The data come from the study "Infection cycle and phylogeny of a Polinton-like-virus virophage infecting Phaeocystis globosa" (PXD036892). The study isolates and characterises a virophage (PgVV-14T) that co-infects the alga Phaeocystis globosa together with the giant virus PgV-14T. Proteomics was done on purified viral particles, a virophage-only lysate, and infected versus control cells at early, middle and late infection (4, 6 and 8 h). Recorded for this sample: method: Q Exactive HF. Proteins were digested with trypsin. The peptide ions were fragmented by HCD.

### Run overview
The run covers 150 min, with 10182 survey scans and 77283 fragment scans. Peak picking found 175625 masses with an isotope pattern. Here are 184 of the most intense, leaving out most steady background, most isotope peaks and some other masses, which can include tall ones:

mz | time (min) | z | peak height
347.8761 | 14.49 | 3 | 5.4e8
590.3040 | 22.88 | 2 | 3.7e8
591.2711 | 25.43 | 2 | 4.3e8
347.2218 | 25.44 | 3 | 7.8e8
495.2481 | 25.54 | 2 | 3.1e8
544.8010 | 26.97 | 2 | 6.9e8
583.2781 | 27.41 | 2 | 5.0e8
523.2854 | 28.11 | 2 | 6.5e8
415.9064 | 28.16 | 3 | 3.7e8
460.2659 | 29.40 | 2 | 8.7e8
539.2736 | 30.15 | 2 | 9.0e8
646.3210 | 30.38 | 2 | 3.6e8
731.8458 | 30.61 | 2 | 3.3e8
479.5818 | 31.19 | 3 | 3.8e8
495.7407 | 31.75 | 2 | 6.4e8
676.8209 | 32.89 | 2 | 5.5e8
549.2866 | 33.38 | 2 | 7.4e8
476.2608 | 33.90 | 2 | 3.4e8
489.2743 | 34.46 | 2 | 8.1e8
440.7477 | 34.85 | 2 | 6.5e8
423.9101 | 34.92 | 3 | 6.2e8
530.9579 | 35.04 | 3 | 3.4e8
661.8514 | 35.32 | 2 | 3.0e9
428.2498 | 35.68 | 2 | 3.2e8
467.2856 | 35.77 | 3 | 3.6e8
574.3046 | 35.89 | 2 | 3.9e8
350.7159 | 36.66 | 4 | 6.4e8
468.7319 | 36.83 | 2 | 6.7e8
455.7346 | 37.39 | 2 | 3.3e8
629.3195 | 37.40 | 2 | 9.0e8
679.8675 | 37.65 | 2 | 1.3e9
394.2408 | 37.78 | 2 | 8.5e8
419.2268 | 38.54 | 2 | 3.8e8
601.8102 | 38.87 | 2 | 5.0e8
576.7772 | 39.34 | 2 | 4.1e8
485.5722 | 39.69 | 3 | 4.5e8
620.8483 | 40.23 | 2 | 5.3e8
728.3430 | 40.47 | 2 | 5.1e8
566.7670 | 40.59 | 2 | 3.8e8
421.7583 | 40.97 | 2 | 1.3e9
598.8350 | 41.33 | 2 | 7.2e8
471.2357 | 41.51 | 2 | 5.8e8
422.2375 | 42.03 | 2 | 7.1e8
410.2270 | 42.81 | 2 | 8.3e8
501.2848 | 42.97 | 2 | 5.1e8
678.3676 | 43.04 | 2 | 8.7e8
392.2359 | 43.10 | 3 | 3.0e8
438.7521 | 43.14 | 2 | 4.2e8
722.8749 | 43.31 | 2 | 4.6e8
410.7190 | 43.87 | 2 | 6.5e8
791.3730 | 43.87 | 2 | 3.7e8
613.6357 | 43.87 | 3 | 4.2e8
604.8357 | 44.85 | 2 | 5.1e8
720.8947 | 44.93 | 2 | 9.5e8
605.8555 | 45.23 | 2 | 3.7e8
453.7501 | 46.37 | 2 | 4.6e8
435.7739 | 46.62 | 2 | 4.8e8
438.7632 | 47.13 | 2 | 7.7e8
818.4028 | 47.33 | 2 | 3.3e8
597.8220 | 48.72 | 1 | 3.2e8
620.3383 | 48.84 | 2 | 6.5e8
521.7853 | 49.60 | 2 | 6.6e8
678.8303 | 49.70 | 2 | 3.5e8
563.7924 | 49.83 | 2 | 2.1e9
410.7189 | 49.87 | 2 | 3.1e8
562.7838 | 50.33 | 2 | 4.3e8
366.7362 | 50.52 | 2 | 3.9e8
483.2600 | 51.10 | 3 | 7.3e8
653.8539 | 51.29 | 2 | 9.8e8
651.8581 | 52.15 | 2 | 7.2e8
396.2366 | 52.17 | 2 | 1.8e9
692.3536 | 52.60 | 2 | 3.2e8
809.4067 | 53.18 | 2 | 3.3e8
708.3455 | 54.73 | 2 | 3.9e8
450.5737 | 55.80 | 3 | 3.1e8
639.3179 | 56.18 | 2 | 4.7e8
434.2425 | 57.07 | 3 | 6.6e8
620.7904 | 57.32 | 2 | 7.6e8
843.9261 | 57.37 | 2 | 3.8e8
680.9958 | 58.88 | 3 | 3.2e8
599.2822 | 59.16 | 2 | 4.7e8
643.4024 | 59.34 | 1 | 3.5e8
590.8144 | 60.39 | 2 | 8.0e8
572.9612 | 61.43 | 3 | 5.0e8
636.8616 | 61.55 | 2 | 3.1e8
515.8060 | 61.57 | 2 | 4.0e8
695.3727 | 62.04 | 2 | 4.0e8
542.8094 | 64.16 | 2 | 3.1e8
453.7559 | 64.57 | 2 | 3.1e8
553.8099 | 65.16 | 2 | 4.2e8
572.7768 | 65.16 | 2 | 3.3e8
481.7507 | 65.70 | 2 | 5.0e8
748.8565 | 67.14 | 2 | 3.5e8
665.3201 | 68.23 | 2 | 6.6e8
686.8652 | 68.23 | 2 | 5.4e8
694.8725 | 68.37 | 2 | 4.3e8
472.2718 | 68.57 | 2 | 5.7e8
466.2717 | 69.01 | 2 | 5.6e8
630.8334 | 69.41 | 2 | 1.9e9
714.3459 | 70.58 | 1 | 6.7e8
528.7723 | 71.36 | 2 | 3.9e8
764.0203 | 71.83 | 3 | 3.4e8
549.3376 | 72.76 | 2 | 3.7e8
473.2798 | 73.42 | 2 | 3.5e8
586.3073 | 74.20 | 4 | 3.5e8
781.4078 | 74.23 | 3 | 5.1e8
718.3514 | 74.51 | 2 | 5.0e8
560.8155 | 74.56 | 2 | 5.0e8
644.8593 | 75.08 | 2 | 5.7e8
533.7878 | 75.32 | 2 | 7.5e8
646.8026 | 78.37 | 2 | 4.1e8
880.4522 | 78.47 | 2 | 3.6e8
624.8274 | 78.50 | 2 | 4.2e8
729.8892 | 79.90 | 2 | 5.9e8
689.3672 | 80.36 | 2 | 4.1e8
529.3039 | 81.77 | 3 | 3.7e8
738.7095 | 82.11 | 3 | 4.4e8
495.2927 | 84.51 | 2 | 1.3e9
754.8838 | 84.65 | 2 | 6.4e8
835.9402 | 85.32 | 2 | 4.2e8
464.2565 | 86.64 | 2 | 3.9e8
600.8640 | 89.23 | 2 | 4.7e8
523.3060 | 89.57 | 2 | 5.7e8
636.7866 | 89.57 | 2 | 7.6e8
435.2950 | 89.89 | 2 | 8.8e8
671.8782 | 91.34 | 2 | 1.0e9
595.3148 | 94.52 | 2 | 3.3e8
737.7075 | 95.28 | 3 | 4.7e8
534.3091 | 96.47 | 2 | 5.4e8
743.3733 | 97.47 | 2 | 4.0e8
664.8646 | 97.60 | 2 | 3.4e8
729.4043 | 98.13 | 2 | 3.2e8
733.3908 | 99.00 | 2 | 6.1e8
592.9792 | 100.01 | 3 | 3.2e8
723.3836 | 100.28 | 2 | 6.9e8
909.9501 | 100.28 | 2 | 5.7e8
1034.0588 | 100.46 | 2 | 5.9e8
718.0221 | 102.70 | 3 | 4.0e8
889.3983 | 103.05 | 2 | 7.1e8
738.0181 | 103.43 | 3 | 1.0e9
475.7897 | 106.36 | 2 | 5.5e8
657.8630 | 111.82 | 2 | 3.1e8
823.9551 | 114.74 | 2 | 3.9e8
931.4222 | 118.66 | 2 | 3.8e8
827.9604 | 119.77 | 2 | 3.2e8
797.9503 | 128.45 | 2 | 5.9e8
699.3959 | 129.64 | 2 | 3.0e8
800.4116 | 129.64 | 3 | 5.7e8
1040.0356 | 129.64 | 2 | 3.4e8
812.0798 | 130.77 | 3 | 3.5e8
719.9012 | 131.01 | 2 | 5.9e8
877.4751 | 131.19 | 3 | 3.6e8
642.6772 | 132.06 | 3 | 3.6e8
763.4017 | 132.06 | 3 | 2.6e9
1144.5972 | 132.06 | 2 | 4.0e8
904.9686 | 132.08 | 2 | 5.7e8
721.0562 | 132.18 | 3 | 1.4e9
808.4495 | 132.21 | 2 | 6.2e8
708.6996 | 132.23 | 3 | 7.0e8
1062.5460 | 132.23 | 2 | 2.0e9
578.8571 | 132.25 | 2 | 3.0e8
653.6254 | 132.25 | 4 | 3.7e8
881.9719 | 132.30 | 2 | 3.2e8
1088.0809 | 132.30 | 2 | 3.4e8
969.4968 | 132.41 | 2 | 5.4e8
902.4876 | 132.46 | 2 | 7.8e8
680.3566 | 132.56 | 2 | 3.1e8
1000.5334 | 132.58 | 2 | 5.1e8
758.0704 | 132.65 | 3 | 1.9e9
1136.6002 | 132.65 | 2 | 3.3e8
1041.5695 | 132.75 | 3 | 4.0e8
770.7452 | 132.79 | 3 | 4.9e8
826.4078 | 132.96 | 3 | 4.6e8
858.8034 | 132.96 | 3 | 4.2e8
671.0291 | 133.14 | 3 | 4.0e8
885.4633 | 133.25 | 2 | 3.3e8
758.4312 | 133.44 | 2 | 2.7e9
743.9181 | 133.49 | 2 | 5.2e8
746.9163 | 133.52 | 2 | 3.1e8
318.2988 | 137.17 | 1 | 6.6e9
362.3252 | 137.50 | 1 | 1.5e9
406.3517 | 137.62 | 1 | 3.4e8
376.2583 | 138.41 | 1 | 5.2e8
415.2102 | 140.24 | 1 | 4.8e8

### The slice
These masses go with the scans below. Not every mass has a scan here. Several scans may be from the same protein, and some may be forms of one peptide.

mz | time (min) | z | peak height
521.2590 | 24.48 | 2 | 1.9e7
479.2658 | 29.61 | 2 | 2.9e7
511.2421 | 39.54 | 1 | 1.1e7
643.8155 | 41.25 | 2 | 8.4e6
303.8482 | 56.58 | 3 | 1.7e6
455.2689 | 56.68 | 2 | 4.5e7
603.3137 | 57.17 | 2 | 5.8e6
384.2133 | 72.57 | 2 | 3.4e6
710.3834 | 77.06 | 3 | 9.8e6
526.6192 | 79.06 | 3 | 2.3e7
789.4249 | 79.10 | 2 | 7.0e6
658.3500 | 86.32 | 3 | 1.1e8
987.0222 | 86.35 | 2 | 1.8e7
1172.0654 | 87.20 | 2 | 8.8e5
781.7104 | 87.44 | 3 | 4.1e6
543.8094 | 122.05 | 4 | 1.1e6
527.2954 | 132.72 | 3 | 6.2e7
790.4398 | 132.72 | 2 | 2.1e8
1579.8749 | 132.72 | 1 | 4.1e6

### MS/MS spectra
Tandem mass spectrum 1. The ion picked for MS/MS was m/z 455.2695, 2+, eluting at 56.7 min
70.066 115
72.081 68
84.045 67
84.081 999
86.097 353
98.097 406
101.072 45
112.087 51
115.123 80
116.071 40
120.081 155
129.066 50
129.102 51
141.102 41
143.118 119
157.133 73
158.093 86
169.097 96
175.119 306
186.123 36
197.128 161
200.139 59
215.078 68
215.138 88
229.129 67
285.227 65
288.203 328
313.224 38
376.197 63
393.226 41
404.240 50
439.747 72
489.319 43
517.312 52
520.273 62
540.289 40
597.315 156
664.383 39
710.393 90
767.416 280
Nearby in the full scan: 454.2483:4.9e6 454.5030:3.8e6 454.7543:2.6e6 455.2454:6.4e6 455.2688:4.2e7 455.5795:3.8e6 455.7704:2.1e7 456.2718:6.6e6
Candidate peptides:
1. K(me)GLGFFAR - strong, 90%
Protein: ATP synthase subunit a, chloroplastic (atpI, G9FIC7, Phaeocystis antarctica)
Fragment assignments:
70.066 115 n/a
72.081 68 n/a
84.045 67 n/a
84.081 999 n/a
86.097 353 immonium L/I
98.097 406 n/a
101.072 45 n/a
112.087 51 immonium R-NH3
115.123 80 a1
116.071 40 n/a
120.081 155 immonium F
129.066 50 n/a
129.102 51 n/a
141.102 41 n/a
143.118 119 n/a
157.133 73 n/a
158.093 86 y1-NH3
169.097 96 n/a
175.119 306 y1
186.123 36 n/a
197.128 161 n/a
200.139 59 b2
215.078 68 n/a
215.138 88 n/a
229.129 67 y2-NH3
285.227 65 a3
288.203 328 n/a
313.224 38 b3
376.197 63 y3-NH3
393.226 41 y3
404.240 50 n/a
439.747 72 n/a
489.319 43 a5
517.312 52 b5
520.273 62 n/a
540.289 40 y4
597.315 156 y5
664.383 39 b6
710.393 90 y6
767.416 280 y7

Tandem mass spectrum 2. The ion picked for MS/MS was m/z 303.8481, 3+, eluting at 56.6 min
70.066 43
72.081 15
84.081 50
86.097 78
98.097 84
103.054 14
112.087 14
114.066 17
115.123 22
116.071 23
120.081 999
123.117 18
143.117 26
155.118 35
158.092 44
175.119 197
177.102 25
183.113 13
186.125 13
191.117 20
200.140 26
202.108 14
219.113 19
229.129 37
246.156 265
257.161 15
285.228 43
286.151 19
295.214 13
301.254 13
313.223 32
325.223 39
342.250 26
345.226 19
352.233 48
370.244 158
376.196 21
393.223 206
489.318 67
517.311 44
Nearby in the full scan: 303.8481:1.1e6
The same neutral mass as scan 1, in a different charge state and at about the same time. Recurring here: that scan's b2, b3, b5, y1 and y3.
Candidate peptides:
1. K(me)GLGFFAR - strong, 90%
Protein: ATP synthase subunit a, chloroplastic (atpI, G9FIC7, Phaeocystis antarctica)
Fragment assignments:
70.066 43 n/a
72.081 15 n/a
84.081 50 n/a
86.097 78 immonium L/I
98.097 84 n/a
103.054 14 n/a
112.087 14 immonium R-NH3
114.066 17 n/a
115.123 22 a1
116.071 23 n/a
120.081 999 immonium F
123.117 18 n/a
143.117 26 n/a
155.118 35 n/a
158.092 44 y1-NH3
175.119 197 y1
177.102 25 n/a
183.113 13 b2-NH3
186.125 13 n/a
191.117 20 internal-FA-CO
200.140 26 b2
202.108 14 n/a
219.113 19 internal-FA
229.129 37 y2-NH3
246.156 265 y2
257.161 15 n/a
285.228 43 a3
286.151 19 n/a
295.214 13 b3-H2O
301.254 13 n/a
313.223 32 b3
325.223 39 n/a
342.250 26 a4
345.226 19 n/a
352.233 48 b4-H2O
370.244 158 b4
376.196 21 y3-NH3
393.223 206 y3
489.318 67 a5
517.311 44 b5

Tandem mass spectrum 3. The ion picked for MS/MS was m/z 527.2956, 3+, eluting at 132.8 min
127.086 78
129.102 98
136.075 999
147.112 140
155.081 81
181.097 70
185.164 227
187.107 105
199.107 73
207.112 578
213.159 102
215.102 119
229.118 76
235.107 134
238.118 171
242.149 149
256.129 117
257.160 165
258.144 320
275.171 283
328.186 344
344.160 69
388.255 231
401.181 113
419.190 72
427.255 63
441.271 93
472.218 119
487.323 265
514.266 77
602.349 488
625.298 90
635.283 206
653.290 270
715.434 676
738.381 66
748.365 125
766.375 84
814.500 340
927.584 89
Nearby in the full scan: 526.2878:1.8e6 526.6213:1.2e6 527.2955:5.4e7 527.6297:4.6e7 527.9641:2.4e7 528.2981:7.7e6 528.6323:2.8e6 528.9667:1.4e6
Candidate peptides:
1. AYGPTYLVLDVLQK - very strong, 99%
Protein: Uncharacterized protein (PCOR1465_LOCUS360, A0A7S1HPS5, Phaeocystis cordata)
Fragment assignments:
127.086 78 internal-GP-CO
129.102 98 y1-H2O
136.075 999 immonium Y
147.112 140 y1
155.081 81 internal-GP
181.097 70 internal-PT-H2O
185.164 227 internal-LV-CO
187.107 105 internal-DV-CO
199.107 73 internal-PT
207.112 578 a2
213.159 102 internal-LV
215.102 119 internal-DV
229.118 76 internal-LD
235.107 134 b2
238.118 171 internal-GPT-H2O
242.149 149 internal-LQ
256.129 117 internal-GPT
257.160 165 y2-H2O
258.144 320 y2-NH3
275.171 283 y2
328.186 344 internal-VLD
344.160 69 n/a
388.255 231 y3
401.181 113 n/a
419.190 72 internal-YGPT
427.255 63 internal-VLDV
441.271 93 internal-LVLD
472.218 119 b5-H2O
487.323 265 y4
514.266 77 n/a
602.349 488 y5
625.298 90 a6
635.283 206 b6-H2O
653.290 270 b6
715.434 676 y6
738.381 66 a7
748.365 125 b7-H2O
766.375 84 b7
814.500 340 y7
927.584 89 y8

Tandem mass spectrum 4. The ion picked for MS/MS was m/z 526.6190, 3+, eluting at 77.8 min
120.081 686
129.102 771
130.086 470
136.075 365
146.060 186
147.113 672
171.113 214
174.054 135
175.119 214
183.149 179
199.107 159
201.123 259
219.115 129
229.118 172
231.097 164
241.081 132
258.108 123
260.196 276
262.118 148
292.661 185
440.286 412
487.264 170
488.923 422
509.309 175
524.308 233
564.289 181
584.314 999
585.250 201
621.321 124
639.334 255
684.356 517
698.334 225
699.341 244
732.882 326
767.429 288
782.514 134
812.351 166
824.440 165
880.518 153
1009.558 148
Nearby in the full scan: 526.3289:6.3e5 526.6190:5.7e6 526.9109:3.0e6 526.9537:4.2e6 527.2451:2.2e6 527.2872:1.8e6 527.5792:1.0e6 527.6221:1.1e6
Candidate peptides:
1. LPTEQEIKDTYIK - very strong, 99%
Protein: Uncharacterized protein (PCOR1465_LOCUS360, A0A7S1HPS5, Phaeocystis cordata)
Fragment assignments:
120.081 686 n/a
129.102 771 y1-H2O
130.086 470 y1-NH3
136.075 365 immonium Y
146.060 186 n/a
147.113 672 y1
171.113 214 n/a
174.054 135 n/a
175.119 214 n/a
183.149 179 a2
199.107 159 n/a
201.123 259 n/a
219.115 129 n/a
229.118 172 n/a
231.097 164 n/a
241.081 132 n/a
258.108 123 n/a
260.196 276 y2
262.118 148 n/a
292.661 185 n/a
440.286 412 n/a
487.264 170 n/a
488.923 422 y12+++
509.309 175 n/a
524.308 233 y4
564.289 181 n/a
584.314 999 n/a
585.250 201 internal-PTEQE
621.321 124 y5-H2O
639.334 255 y5
684.356 517 y11++
698.334 225 b6
699.341 244 n/a
732.882 326 y12++
767.429 288 y6
782.514 134 n/a
812.351 166 n/a
824.440 165 n/a
880.518 153 y7
1009.558 148 y8

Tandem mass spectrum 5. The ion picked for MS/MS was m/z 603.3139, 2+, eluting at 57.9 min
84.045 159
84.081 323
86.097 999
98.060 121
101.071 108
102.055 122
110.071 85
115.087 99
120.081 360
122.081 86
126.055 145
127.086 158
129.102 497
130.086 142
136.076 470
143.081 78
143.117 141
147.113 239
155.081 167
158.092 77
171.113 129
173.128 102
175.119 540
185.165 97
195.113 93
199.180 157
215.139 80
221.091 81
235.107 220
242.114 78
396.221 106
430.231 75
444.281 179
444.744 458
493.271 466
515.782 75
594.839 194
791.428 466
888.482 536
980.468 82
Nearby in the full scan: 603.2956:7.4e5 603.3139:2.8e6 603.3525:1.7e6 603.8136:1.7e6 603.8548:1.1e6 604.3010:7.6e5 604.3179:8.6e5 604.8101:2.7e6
Candidate peptides:
1. YGPPPSYPSLK - very strong, 99%
Protein: PSP proline-rich domain-containing protein (PANT1444_LOCUS15632, A0A7S0F4P0, Phaeocystis antarctica)
Fragment assignments:
84.045 159 n/a
84.081 323 immonium K-NH3
86.097 999 immonium L/I
98.060 121 n/a
101.071 108 n/a
102.055 122 n/a
110.071 85 n/a
115.087 99 n/a
120.081 360 n/a
122.081 86 n/a
126.055 145 n/a
127.086 158 internal-GP-CO
129.102 497 y1-H2O
130.086 142 y1-NH3
136.076 470 immonium Y
143.081 78 n/a
143.117 141 n/a
147.113 239 y1
155.081 167 internal-GP
158.092 77 n/a
171.113 129 n/a
173.128 102 n/a
175.119 540 n/a
185.165 97 n/a
195.113 93 internal-PP
199.180 157 n/a
215.139 80 n/a
221.091 81 b2
235.107 220 n/a
242.114 78 n/a
396.221 106 y7++
430.231 75 n/a
444.281 179 y4
444.744 458 y8++
493.271 466 y9++
515.782 75 n/a
594.839 194 n/a
791.428 466 y7
888.482 536 y8
980.468 82 n/a

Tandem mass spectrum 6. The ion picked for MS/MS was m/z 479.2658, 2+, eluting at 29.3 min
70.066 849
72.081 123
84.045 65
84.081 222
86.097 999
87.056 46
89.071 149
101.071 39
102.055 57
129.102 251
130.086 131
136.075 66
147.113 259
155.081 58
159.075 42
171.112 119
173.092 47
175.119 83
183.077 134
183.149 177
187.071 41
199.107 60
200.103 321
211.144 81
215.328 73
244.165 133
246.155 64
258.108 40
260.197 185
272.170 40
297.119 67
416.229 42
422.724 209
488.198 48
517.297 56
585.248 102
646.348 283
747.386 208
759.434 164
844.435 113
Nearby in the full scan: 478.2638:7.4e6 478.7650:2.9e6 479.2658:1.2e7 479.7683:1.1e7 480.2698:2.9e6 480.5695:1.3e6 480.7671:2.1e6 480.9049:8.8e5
Compared with scan 4, the neutral mass is about 620.32 Da lighter. Shared peaks include that scan's y1 and y2. Shifted by that mass, divided by the ion's charge: scan 4's y12++ to 422.724 (y7++ here).
Candidate peptides:
1. LPTEQEIK - very strong, 99%
Protein: Uncharacterized protein (PCOR1465_LOCUS360, A0A7S1HPS5, Phaeocystis cordata)
Fragment assignments:
70.066 849 immonium P
72.081 123 n/a
84.045 65 immonium E-H2O
84.081 222 immonium K-NH3
86.097 999 immonium L/I
87.056 46 n/a
89.071 149 n/a
101.071 39 immonium Q
102.055 57 immonium E
129.102 251 y1-H2O
130.086 131 y1-NH3
136.075 66 n/a
147.113 259 y1
155.081 58 n/a
159.075 42 n/a
171.112 119 internal-PT-CO
173.092 47 n/a
175.119 83 n/a
183.077 134 n/a
183.149 177 a2
187.071 41 n/a
199.107 60 internal-PT
200.103 321 n/a
211.144 81 b2
215.328 73 n/a
244.165 133 n/a
246.155 64 n/a
258.108 40 internal-EQ
260.197 185 y2
272.170 40 n/a
297.119 67 n/a
416.229 42 n/a
422.724 209 y7++
488.198 48 internal-TEQE
517.297 56 y4
585.248 102 internal-PTEQE
646.348 283 n/a
747.386 208 y6
759.434 164 n/a
844.435 113 y7

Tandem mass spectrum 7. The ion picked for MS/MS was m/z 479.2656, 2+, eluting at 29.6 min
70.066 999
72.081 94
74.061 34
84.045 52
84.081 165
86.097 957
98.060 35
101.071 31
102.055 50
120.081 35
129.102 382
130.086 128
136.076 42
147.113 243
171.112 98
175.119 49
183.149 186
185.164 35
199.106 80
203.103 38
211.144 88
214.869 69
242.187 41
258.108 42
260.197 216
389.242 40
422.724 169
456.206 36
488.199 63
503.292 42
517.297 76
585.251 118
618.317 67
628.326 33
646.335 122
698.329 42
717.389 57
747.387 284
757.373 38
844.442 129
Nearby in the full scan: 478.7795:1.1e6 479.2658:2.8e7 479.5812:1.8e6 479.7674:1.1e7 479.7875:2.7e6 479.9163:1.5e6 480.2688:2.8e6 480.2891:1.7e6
The same precursor as scan 6 and at about the same time. Shared peaks include that scan's b2, y1, y2, y4, y6, y7 and y7++.
Candidate peptides:
1. LPTEQEIK - very strong, 99%
Protein: Uncharacterized protein (PCOR1465_LOCUS360, A0A7S1HPS5, Phaeocystis cordata)
Fragment assignments:
70.066 999 immonium P
72.081 94 n/a
74.061 34 immonium T
84.045 52 immonium E-H2O
84.081 165 immonium K-NH3
86.097 957 immonium L/I
98.060 35 n/a
101.071 31 immonium Q
102.055 50 immonium E
120.081 35 n/a
129.102 382 y1-H2O
130.086 128 y1-NH3
136.076 42 n/a
147.113 243 y1
171.112 98 internal-PT-CO
175.119 49 n/a
183.149 186 a2
185.164 35 n/a
199.106 80 internal-PT
203.103 38 n/a
211.144 88 b2
214.869 69 n/a
242.187 41 y2-H2O
258.108 42 internal-EQ
260.197 216 y2
389.242 40 y3
422.724 169 y7++
456.206 36 internal-PTEQ
488.199 63 internal-TEQE
503.292 42 n/a
517.297 76 y4
585.251 118 internal-PTEQE
618.317 67 n/a
628.326 33 y5-H2O
646.335 122 y5
698.329 42 b6
717.389 57 n/a
747.387 284 y6
757.373 38 n/a
844.442 129 y7

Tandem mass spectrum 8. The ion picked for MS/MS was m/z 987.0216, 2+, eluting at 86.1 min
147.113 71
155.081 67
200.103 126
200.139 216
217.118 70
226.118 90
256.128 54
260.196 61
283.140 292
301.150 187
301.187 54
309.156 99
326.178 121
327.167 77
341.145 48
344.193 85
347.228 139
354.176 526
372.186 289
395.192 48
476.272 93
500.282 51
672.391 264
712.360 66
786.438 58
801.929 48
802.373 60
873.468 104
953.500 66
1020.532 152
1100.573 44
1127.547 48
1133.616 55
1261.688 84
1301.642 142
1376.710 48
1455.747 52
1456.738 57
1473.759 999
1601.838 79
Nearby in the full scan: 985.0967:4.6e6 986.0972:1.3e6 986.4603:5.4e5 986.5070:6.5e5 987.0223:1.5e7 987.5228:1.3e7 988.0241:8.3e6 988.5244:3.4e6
Candidate peptides: no confident match

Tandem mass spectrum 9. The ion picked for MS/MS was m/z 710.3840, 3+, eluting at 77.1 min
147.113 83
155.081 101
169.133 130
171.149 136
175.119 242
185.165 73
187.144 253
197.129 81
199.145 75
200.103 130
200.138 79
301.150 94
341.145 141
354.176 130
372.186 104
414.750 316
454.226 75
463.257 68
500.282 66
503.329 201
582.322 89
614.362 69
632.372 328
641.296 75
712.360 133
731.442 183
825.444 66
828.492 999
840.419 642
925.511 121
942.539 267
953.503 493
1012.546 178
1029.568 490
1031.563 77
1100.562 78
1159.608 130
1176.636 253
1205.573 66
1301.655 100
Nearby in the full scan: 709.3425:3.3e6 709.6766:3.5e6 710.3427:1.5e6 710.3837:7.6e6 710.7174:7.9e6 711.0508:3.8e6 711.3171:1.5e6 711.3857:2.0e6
Candidate peptides: unassigned

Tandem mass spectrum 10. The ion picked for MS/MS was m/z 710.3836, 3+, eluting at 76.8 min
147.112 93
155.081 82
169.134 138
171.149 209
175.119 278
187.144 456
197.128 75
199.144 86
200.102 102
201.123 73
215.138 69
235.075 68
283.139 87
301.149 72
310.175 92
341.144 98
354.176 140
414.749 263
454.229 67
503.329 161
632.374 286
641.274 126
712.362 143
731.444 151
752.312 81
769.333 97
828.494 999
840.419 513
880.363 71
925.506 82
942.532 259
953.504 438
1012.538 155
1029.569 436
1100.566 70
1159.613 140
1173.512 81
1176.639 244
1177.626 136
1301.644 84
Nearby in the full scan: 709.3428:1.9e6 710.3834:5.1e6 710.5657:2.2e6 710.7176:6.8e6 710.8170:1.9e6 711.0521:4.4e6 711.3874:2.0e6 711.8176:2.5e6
Candidate peptides: none found

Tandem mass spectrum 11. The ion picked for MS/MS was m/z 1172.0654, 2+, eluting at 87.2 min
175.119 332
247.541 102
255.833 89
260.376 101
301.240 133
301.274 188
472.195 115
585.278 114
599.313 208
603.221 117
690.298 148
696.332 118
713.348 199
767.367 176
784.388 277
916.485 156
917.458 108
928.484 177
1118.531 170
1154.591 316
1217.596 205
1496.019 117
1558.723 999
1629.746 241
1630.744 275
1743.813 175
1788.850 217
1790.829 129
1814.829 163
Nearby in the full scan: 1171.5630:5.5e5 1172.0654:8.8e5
Candidate peptides:
1. KAEQAANAPEDVSDIIEEQER as its M+1 isotope - strong, 90%
Protein: PSP proline-rich domain-containing protein (PANT1444_LOCUS15632, A0A7S0F4P0, Phaeocystis antarctica)
Fragment assignments:
175.119 332 y1
247.541 102 n/a
255.833 89 n/a
260.376 101 n/a
301.240 133 n/a
301.274 188 n/a
472.195 115 n/a
585.278 114 n/a
599.313 208 b6
603.221 117 n/a
690.298 148 y5
696.332 118 b7-NH3
713.348 199 b7
767.367 176 b8-NH3
784.388 277 b8
916.485 156 y7
917.458 108 n/a
928.484 177 n/a
1118.531 170 y9
1154.591 316 n/a
1217.596 205 y10
1496.019 117 n/a
1558.723 999 y13
1629.746 241 y14
1630.744 275 y14 M+1
1743.813 175 y15
1788.850 217 n/a
1790.829 129 n/a
1814.829 163 y16

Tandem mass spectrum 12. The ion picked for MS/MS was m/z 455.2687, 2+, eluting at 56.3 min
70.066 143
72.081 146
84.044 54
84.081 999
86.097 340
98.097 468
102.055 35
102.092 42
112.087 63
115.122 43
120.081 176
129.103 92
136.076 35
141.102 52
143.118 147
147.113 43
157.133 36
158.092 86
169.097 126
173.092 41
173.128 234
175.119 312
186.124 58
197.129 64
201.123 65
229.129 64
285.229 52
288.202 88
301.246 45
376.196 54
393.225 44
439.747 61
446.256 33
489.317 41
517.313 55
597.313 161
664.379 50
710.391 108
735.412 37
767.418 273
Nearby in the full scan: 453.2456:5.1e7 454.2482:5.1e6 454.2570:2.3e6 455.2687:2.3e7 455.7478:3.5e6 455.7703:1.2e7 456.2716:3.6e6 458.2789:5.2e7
The same neutral mass as scan 2, in a different charge state and at about the same time. Recurring here: scan 2's b5, y1 and y3.
Candidate peptides:
1. K(me)GLGFFAR - strong, 90%
Protein: ATP synthase subunit a, chloroplastic (atpI, G9FIC7, Phaeocystis antarctica)
Fragment assignments:
70.066 143 n/a
72.081 146 n/a
84.044 54 n/a
84.081 999 n/a
86.097 340 immonium L/I
98.097 468 n/a
102.055 35 n/a
102.092 42 n/a
112.087 63 immonium R-NH3
115.122 43 a1
120.081 176 immonium F
129.103 92 n/a
136.076 35 n/a
141.102 52 n/a
143.118 147 n/a
147.113 43 n/a
157.133 36 n/a
158.092 86 y1-NH3
169.097 126 n/a
173.092 41 n/a
173.128 234 n/a
175.119 312 y1
186.124 58 n/a
197.129 64 n/a
201.123 65 n/a
229.129 64 y2-NH3
285.229 52 a3
288.202 88 n/a
301.246 45 n/a
376.196 54 y3-NH3
393.225 44 y3
439.747 61 n/a
446.256 33 precursor-H2O++
489.317 41 a5
517.313 55 b5
597.313 161 y5
664.379 50 b6
710.391 108 y6
735.412 37 b7
767.418 273 y7

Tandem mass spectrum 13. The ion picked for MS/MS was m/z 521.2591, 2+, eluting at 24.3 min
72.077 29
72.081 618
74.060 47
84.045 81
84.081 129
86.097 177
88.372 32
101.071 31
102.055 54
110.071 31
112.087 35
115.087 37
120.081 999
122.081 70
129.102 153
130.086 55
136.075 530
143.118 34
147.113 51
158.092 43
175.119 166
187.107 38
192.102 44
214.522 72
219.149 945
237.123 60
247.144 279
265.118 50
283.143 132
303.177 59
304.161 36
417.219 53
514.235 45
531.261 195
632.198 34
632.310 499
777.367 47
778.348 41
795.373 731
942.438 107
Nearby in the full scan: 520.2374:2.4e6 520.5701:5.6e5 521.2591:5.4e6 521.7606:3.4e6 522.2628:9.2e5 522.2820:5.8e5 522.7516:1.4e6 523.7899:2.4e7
Candidate peptides:
1. VFYTNNGAR - very strong, 99%
Protein: Uncharacterized protein (PCOR1465_LOCUS360, A0A7S1HPS5, Phaeocystis cordata)
Fragment assignments:
72.077 29 n/a
72.081 618 immonium V
74.060 47 immonium T
84.045 81 n/a
84.081 129 n/a
86.097 177 n/a
88.372 32 n/a
101.071 31 n/a
102.055 54 n/a
110.071 31 n/a
112.087 35 immonium R-NH3
115.087 37 n/a
120.081 999 immonium F
122.081 70 n/a
129.102 153 n/a
130.086 55 n/a
136.075 530 immonium Y
143.118 34 n/a
147.113 51 n/a
158.092 43 y1-NH3
175.119 166 y1
187.107 38 n/a
192.102 44 n/a
214.522 72 n/a
219.149 945 a2
237.123 60 internal-YT-CO
247.144 279 b2
265.118 50 internal-YT
283.143 132 n/a
303.177 59 y3
304.161 36 n/a
417.219 53 y4
514.235 45 y5-NH3
531.261 195 y5
632.198 34 n/a
632.310 499 y6
777.367 47 y7-H2O
778.348 41 b7-H2O
795.373 731 y7
942.438 107 y8

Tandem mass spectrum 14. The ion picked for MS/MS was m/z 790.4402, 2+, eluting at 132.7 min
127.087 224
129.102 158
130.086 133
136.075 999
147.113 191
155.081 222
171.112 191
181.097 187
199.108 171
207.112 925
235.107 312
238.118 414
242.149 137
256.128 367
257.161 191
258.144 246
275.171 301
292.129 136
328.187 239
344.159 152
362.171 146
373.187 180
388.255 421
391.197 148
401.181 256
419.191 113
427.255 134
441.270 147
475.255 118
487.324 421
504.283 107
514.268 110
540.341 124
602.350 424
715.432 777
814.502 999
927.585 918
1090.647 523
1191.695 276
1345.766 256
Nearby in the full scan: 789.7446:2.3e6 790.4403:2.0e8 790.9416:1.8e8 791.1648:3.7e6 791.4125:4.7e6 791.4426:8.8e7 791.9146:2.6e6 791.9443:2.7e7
Same neutral mass as scan 3, in a different charge state and at about the same time. Recurring here: that scan's y1, y2, y3, y4, y5, y6, y7 and y8.
Candidate peptides:
1. AYGPTYLVLDVLQK - very strong, 99%
Protein: Uncharacterized protein (PCOR1465_LOCUS360, A0A7S1HPS5, Phaeocystis cordata)
Fragment assignments:
127.087 224 internal-GP-CO
129.102 158 y1-H2O
130.086 133 y1-NH3
136.075 999 immonium Y
147.113 191 y1
155.081 222 internal-GP
171.112 191 internal-PT-CO
181.097 187 internal-PT-H2O
199.108 171 internal-PT
207.112 925 a2
235.107 312 b2
238.118 414 internal-GPT-H2O
242.149 137 internal-LQ
256.128 367 internal-GPT
257.161 191 y2-H2O
258.144 246 y2-NH3
275.171 301 y2
292.129 136 b3
328.187 239 internal-VLD
344.159 152 internal-PTY-H2O
362.171 146 internal-PTY
373.187 180 n/a
388.255 421 y3
391.197 148 n/a
401.181 256 n/a
419.191 113 internal-YGPT
427.255 134 internal-VLDV
441.270 147 internal-LVLD
475.255 118 internal-PTYL
487.324 421 y4
504.283 107 n/a
514.268 110 n/a
540.341 124 n/a
602.350 424 y5
715.432 777 y6
814.502 999 y7
927.585 918 y8
1090.647 523 y9
1191.695 276 y10
1345.766 256 y12

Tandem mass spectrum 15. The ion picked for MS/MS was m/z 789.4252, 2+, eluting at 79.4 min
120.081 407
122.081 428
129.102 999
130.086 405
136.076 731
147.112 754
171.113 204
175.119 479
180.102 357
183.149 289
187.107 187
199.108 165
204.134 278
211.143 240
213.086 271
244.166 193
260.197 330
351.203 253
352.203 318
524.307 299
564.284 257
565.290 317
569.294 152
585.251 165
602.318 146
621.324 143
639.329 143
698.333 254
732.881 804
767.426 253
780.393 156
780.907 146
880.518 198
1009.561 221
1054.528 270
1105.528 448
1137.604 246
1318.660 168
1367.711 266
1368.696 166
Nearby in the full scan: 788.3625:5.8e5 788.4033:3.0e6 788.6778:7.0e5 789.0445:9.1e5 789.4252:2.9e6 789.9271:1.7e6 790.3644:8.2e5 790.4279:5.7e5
Same neutral mass as scan 4, in a different charge state, but 2 min later. Recurring here: scan 4's y1, y2, y4, y5, y6, y7, y8 and y12++.
Candidate peptides:
1. LPTEQEIKDTYIK - very strong, 99%
Protein: Uncharacterized protein (PCOR1465_LOCUS360, A0A7S1HPS5, Phaeocystis cordata)
Fragment assignments:
120.081 407 n/a
122.081 428 n/a
129.102 999 y1-H2O
130.086 405 y1-NH3
136.076 731 immonium Y
147.112 754 y1
171.113 204 internal-PT-CO
175.119 479 n/a
180.102 357 n/a
183.149 289 a2
187.107 187 n/a
199.108 165 internal-PT
204.134 278 n/a
211.143 240 b2
213.086 271 n/a
244.166 193 n/a
260.197 330 y2
351.203 253 n/a
352.203 318 n/a
524.307 299 y4
564.284 257 n/a
565.290 317 n/a
569.294 152 b5
585.251 165 internal-PTEQE
602.318 146 n/a
621.324 143 y5-H2O
639.329 143 y5
698.333 254 b6
732.881 804 y12++
767.426 253 y6
780.393 156 n/a
780.907 146 precursor-NH3++
880.518 198 y7
1009.561 221 y8
1054.528 270 b9
1105.528 448 n/a
1137.604 246 y9
1318.660 168 b11
1367.711 266 y11
1368.696 166 n/a

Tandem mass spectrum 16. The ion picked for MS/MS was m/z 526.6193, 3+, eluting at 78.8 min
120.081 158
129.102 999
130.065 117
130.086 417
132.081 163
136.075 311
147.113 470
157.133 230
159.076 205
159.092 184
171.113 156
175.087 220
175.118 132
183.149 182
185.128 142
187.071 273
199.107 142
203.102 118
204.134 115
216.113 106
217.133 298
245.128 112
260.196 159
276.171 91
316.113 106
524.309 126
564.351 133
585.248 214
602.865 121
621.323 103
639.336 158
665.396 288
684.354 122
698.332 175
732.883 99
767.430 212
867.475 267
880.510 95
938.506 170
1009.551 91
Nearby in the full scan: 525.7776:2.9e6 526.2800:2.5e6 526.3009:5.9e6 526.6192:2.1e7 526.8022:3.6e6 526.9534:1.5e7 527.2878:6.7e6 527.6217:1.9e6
The same neutral mass as scan 15, at another charge. Recurring here: that scan's y1, y2, y4, y5, y6, y7, y8 and y12++.
Candidate peptides:
1. LPTEQEIKDTYIK - very strong, 99%
Protein: Uncharacterized protein (PCOR1465_LOCUS360, A0A7S1HPS5, Phaeocystis cordata)
Fragment assignments:
120.081 158 n/a
129.102 999 y1-H2O
130.065 117 n/a
130.086 417 y1-NH3
132.081 163 n/a
136.075 311 immonium Y
147.113 470 y1
157.133 230 n/a
159.076 205 n/a
159.092 184 n/a
171.113 156 n/a
175.087 220 n/a
175.118 132 n/a
183.149 182 a2
185.128 142 n/a
187.071 273 n/a
199.107 142 n/a
203.102 118 n/a
204.134 115 n/a
216.113 106 n/a
217.133 298 n/a
245.128 112 n/a
260.196 159 y2
276.171 91 n/a
316.113 106 n/a
524.309 126 y4
564.351 133 n/a
585.248 214 internal-PTEQE
602.865 121 n/a
621.323 103 y5-H2O
639.336 158 y5
665.396 288 n/a
684.354 122 y11++
698.332 175 b6
732.883 99 y12++
767.430 212 y6
867.475 267 n/a
880.510 95 y7
938.506 170 n/a
1009.551 91 y8

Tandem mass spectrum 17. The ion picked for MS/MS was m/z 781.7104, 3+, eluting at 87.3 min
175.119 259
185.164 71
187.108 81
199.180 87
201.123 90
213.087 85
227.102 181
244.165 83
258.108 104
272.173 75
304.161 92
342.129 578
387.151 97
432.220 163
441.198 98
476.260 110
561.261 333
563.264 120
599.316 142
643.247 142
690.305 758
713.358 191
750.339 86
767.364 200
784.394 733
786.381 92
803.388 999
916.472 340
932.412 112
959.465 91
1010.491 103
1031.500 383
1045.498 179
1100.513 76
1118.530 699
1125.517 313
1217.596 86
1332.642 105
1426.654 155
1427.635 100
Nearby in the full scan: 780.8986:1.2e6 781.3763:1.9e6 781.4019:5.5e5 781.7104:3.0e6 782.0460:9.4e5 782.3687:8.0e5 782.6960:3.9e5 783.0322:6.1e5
Candidate peptides:
1. KAEQAANAPEDVSDIIEEQER as its M+1 isotope - very strong, 99%
Protein: PSP proline-rich domain-containing protein (PANT1444_LOCUS15632, A0A7S0F4P0, Phaeocystis antarctica)
Fragment assignments:
175.119 259 y1
185.164 71 n/a
187.108 81 internal-VS
199.180 87 n/a
201.123 90 n/a
213.087 85 n/a
227.102 181 internal-PE
244.165 83 n/a
258.108 104 internal-EQ
272.173 75 n/a
304.161 92 y2
342.129 578 internal-PED
387.151 97 internal-EEQ
432.220 163 y3
441.198 98 internal-PEDV
476.260 110 n/a
561.261 333 y4
563.264 120 b11++
599.316 142 b6
643.247 142 n/a
690.305 758 y5
713.358 191 b7
750.339 86 n/a
767.364 200 b8-NH3
784.394 733 b8
786.381 92 n/a
803.388 999 y6
916.472 340 y7
932.412 112 n/a
959.465 91 n/a
1010.491 103 b10
1031.500 383 y8
1045.498 179 n/a
1100.513 76 y9-H2O
1118.530 699 y9
1125.517 313 b11
1217.596 86 y10
1332.642 105 n/a
1426.654 155 b14
1427.635 100 n/a

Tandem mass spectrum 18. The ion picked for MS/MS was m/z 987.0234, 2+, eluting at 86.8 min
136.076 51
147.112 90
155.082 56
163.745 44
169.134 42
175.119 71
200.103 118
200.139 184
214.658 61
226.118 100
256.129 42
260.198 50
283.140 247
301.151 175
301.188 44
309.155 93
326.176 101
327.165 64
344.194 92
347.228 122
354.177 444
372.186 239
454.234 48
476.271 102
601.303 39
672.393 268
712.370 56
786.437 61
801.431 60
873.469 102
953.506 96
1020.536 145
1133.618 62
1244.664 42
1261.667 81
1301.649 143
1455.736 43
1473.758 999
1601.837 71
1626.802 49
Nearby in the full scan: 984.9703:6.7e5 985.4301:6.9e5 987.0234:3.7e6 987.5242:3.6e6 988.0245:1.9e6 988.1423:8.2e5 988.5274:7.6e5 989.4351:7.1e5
Candidate peptides: none found

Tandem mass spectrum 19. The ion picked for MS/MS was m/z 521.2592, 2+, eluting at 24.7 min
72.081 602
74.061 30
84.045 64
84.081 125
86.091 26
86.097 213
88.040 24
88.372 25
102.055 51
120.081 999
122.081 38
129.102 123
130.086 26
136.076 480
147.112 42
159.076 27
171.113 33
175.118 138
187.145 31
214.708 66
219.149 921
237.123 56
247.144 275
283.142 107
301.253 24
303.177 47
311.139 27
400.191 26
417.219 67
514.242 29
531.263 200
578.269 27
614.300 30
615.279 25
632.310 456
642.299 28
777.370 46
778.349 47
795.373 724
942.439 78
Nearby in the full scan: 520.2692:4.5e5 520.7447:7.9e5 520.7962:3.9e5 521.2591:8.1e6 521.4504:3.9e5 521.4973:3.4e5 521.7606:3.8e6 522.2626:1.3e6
The same precursor as scan 13 and at about the same time. The peaks in common include scan 13's b2, y1, y3, y4, y5, y6, y7 and y8.
Candidate peptides:
1. VFYTNNGAR - very strong, 99%
Protein: Uncharacterized protein (PCOR1465_LOCUS360, A0A7S1HPS5, Phaeocystis cordata)
Fragment assignments:
72.081 602 immonium V
74.061 30 immonium T
84.045 64 n/a
84.081 125 n/a
86.091 26 n/a
86.097 213 n/a
88.040 24 n/a
88.372 25 n/a
102.055 51 n/a
120.081 999 immonium F
122.081 38 n/a
129.102 123 n/a
130.086 26 n/a
136.076 480 immonium Y
147.112 42 n/a
159.076 27 n/a
171.113 33 n/a
175.118 138 y1
187.145 31 n/a
214.708 66 n/a
219.149 921 a2
237.123 56 n/a
247.144 275 b2
283.142 107 internal-FY-CO
301.253 24 n/a
303.177 47 y3
311.139 27 internal-FY
400.191 26 y4-NH3
417.219 67 y4
514.242 29 n/a
531.263 200 y5
578.269 27 n/a
614.300 30 y6-H2O
615.279 25 y6-NH3
632.310 456 y6
642.299 28 n/a
777.370 46 n/a
778.349 47 b7-H2O
795.373 724 y7
942.439 78 y8

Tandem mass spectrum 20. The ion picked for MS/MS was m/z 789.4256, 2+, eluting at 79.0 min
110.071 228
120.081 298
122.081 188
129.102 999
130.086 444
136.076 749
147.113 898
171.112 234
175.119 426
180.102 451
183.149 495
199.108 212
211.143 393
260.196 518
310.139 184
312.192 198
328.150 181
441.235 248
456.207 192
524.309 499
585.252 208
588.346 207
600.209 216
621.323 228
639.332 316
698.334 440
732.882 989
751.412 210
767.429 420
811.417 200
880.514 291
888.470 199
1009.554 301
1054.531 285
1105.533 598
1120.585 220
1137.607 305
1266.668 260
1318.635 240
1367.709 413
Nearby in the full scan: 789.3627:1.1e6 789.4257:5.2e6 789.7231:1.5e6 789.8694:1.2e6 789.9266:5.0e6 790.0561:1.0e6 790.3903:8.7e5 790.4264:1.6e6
Same neutral mass as scan 16, at another charge and at about the same time. The peaks in common include that scan's y1, y2, y4, y5, y6, y7, y8 and y12++.
Candidate peptides:
1. LPTEQEIKDTYIK - very strong, 99%
Protein: Uncharacterized protein (PCOR1465_LOCUS360, A0A7S1HPS5, Phaeocystis cordata)
Fragment assignments:
110.071 228 n/a
120.081 298 n/a
122.081 188 n/a
129.102 999 y1-H2O
130.086 444 y1-NH3
136.076 749 immonium Y
147.113 898 y1
171.112 234 internal-PT-CO
175.119 426 n/a
180.102 451 n/a
183.149 495 a2
199.108 212 internal-PT
211.143 393 b2
260.196 518 y2
310.139 184 internal-PTE-H2O
312.192 198 b3
328.150 181 internal-PTE
441.235 248 b4
456.207 192 internal-PTEQ
524.309 499 y4
585.252 208 internal-PTEQE
588.346 207 n/a
600.209 216 n/a
621.323 228 y5-H2O
639.332 316 y5
698.334 440 b6
732.882 989 y12++
751.412 210 n/a
767.429 420 y6
811.417 200 b7
880.514 291 y7
888.470 199 n/a
1009.554 301 y8
1054.531 285 b9
1105.533 598 n/a
1120.585 220 y9-NH3
1137.607 305 y9
1266.668 260 y10
1318.635 240 n/a
1367.709 413 y11

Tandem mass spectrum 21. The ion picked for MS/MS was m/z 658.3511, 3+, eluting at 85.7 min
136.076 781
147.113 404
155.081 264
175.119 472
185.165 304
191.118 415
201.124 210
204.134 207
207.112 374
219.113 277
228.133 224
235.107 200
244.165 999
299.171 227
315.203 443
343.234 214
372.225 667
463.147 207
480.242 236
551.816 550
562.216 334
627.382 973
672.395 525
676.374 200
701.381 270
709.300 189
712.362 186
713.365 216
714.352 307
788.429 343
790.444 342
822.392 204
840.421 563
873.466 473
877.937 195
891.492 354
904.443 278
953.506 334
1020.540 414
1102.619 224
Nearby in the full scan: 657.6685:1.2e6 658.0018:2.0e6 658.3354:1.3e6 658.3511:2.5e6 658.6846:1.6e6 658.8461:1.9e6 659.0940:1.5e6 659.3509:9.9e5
Candidate peptides: not identified

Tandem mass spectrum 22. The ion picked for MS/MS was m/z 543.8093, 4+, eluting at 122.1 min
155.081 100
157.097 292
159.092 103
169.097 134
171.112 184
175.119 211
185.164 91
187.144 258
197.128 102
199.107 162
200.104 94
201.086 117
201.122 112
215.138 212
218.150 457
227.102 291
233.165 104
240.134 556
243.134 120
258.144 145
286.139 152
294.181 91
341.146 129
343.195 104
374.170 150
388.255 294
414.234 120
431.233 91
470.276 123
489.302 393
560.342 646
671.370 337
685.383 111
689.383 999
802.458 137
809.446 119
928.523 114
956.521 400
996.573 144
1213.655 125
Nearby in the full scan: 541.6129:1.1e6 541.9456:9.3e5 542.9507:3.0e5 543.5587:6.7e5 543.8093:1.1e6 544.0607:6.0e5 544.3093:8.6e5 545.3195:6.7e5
Candidate peptides:
1. GVEKPPFKLPEFIEATGIAK as its M+1 isotope - very strong, 99%
Protein: PSP proline-rich domain-containing protein (PANT1444_LOCUS15632, A0A7S0F4P0, Phaeocystis antarctica)
Fragment assignments:
155.081 100 n/a
157.097 292 b2
159.092 103 n/a
169.097 134 n/a
171.112 184 internal-GI
175.119 211 n/a
185.164 91 n/a
187.144 258 n/a
197.128 102 n/a
199.107 162 b4-NH3++
200.104 94 n/a
201.086 117 internal-EA
201.122 112 y2-NH3
215.138 212 internal-IE-CO
218.150 457 y2
227.102 291 internal-PE
233.165 104 n/a
240.134 556 n/a
243.134 120 internal-IE
258.144 145 a3
286.139 152 b3
294.181 91 n/a
341.146 129 n/a
343.195 104 internal-ATGI
374.170 150 internal-PEF
388.255 294 y4
414.234 120 b4
431.233 91 n/a
470.276 123 internal-KPPF
489.302 393 y5
560.342 646 y6
671.370 337 y7-H2O
685.383 111 b12++
689.383 999 y7
802.458 137 y8
809.446 119 n/a
928.523 114 n/a
956.521 400 n/a
996.573 144 n/a
1213.655 125 n/a

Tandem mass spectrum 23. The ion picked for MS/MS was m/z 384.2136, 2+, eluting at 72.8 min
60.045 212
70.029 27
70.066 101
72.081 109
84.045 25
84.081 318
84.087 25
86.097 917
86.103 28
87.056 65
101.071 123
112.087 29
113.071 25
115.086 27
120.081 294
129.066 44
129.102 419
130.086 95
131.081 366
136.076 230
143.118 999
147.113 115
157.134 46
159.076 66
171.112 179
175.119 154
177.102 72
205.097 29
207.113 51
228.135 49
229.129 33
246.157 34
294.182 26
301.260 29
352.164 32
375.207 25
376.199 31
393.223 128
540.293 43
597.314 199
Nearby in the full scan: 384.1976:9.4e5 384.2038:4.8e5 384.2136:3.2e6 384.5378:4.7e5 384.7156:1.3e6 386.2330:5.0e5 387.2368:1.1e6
Compared with scan 2, the neutral mass is about 142.11 Da lighter. Recurring here: scan 2's y1, y2 and y3. Moved by the same mass: that scan's b3 to 171.112 (b2 here), b4 to 228.135 (b3 here), b5 to 375.207 (b4 here).
Candidate peptides:
1. GLGFFAR - very strong, 99%
Protein: ATP synthase subunit a, chloroplastic (atpI, G9FIC7, Phaeocystis antarctica)
Fragment assignments:
60.045 212 n/a
70.029 27 n/a
70.066 101 n/a
72.081 109 n/a
84.045 25 n/a
84.081 318 n/a
84.087 25 n/a
86.097 917 immonium L/I
86.103 28 n/a
87.056 65 n/a
101.071 123 n/a
112.087 29 immonium R-NH3
113.071 25 n/a
115.086 27 n/a
120.081 294 immonium F
129.066 44 n/a
129.102 419 n/a
130.086 95 n/a
131.081 366 n/a
136.076 230 n/a
143.118 999 a2
147.113 115 n/a
157.134 46 n/a
159.076 66 n/a
171.112 179 b2
175.119 154 y1
177.102 72 internal-GF-CO
205.097 29 internal-GF
207.113 51 n/a
228.135 49 b3
229.129 33 y2-NH3
246.157 34 y2
294.182 26 n/a
301.260 29 n/a
352.164 32 internal-GFF
375.207 25 b4
376.199 31 y3-NH3
393.223 128 y3
540.293 43 y4
597.314 199 y5

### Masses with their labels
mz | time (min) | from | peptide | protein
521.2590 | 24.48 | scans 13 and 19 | VFYTNNGAR | Uncharacterized protein (A0A7S1HPS5)
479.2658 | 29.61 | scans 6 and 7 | LPTEQEIK | Uncharacterized protein (A0A7S1HPS5)
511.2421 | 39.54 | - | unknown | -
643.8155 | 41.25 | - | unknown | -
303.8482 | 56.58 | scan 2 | K(me)GLGFFAR | atpI
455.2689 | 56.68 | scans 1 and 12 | K(me)GLGFFAR | atpI
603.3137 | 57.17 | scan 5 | YGPPPSYPSLK | PSP proline-rich domain-containing protein (A0A7S0F4P0)
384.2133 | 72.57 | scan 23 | GLGFFAR | atpI
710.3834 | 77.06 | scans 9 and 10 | unknown | -
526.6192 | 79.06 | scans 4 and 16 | LPTEQEIKDTYIK | Uncharacterized protein (A0A7S1HPS5)
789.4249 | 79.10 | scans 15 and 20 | LPTEQEIKDTYIK | Uncharacterized protein (A0A7S1HPS5)
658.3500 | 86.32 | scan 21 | unknown | -
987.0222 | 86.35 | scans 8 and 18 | unknown | -
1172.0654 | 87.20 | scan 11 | KAEQAANAPEDVSDIIEEQER as its M+1 isotope | PSP proline-rich domain-containing protein (A0A7S0F4P0)
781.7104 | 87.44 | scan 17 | KAEQAANAPEDVSDIIEEQER as its M+1 isotope | PSP proline-rich domain-containing protein (A0A7S0F4P0)
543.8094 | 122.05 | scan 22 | GVEKPPFKLPEFIEATGIAK as its M+1 isotope | PSP proline-rich domain-containing protein (A0A7S0F4P0)
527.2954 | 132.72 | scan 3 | AYGPTYLVLDVLQK | Uncharacterized protein (A0A7S1HPS5)
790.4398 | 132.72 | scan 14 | AYGPTYLVLDVLQK | Uncharacterized protein (A0A7S1HPS5)
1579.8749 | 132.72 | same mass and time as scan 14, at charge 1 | AYGPTYLVLDVLQK | Uncharacterized protein (A0A7S1HPS5)

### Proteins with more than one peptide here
- Scans 1, 2, 12 and 23: 2 peptides of ATP synthase subunit a, chloroplastic (atpI, G9FIC7, Phaeocystis antarctica). These scans cover residues 145-152 of its 233 residues.
- Scans 3, 4, 6, 7, 13, 14, 15, 16, 19 and 20: 4 peptides of Uncharacterized protein (PCOR1465_LOCUS360, A0A7S1HPS5, Phaeocystis cordata). These scans cover residues 12-24 and 29-51 of its 118 residues.
- Scans 5, 11, 17 and 22: 3 peptides of PSP proline-rich domain-containing protein (PANT1444_LOCUS15632, A0A7S0F4P0, Phaeocystis antarctica). These scans cover residues 232-251, 350-360 and 566-586 of its 605 residues.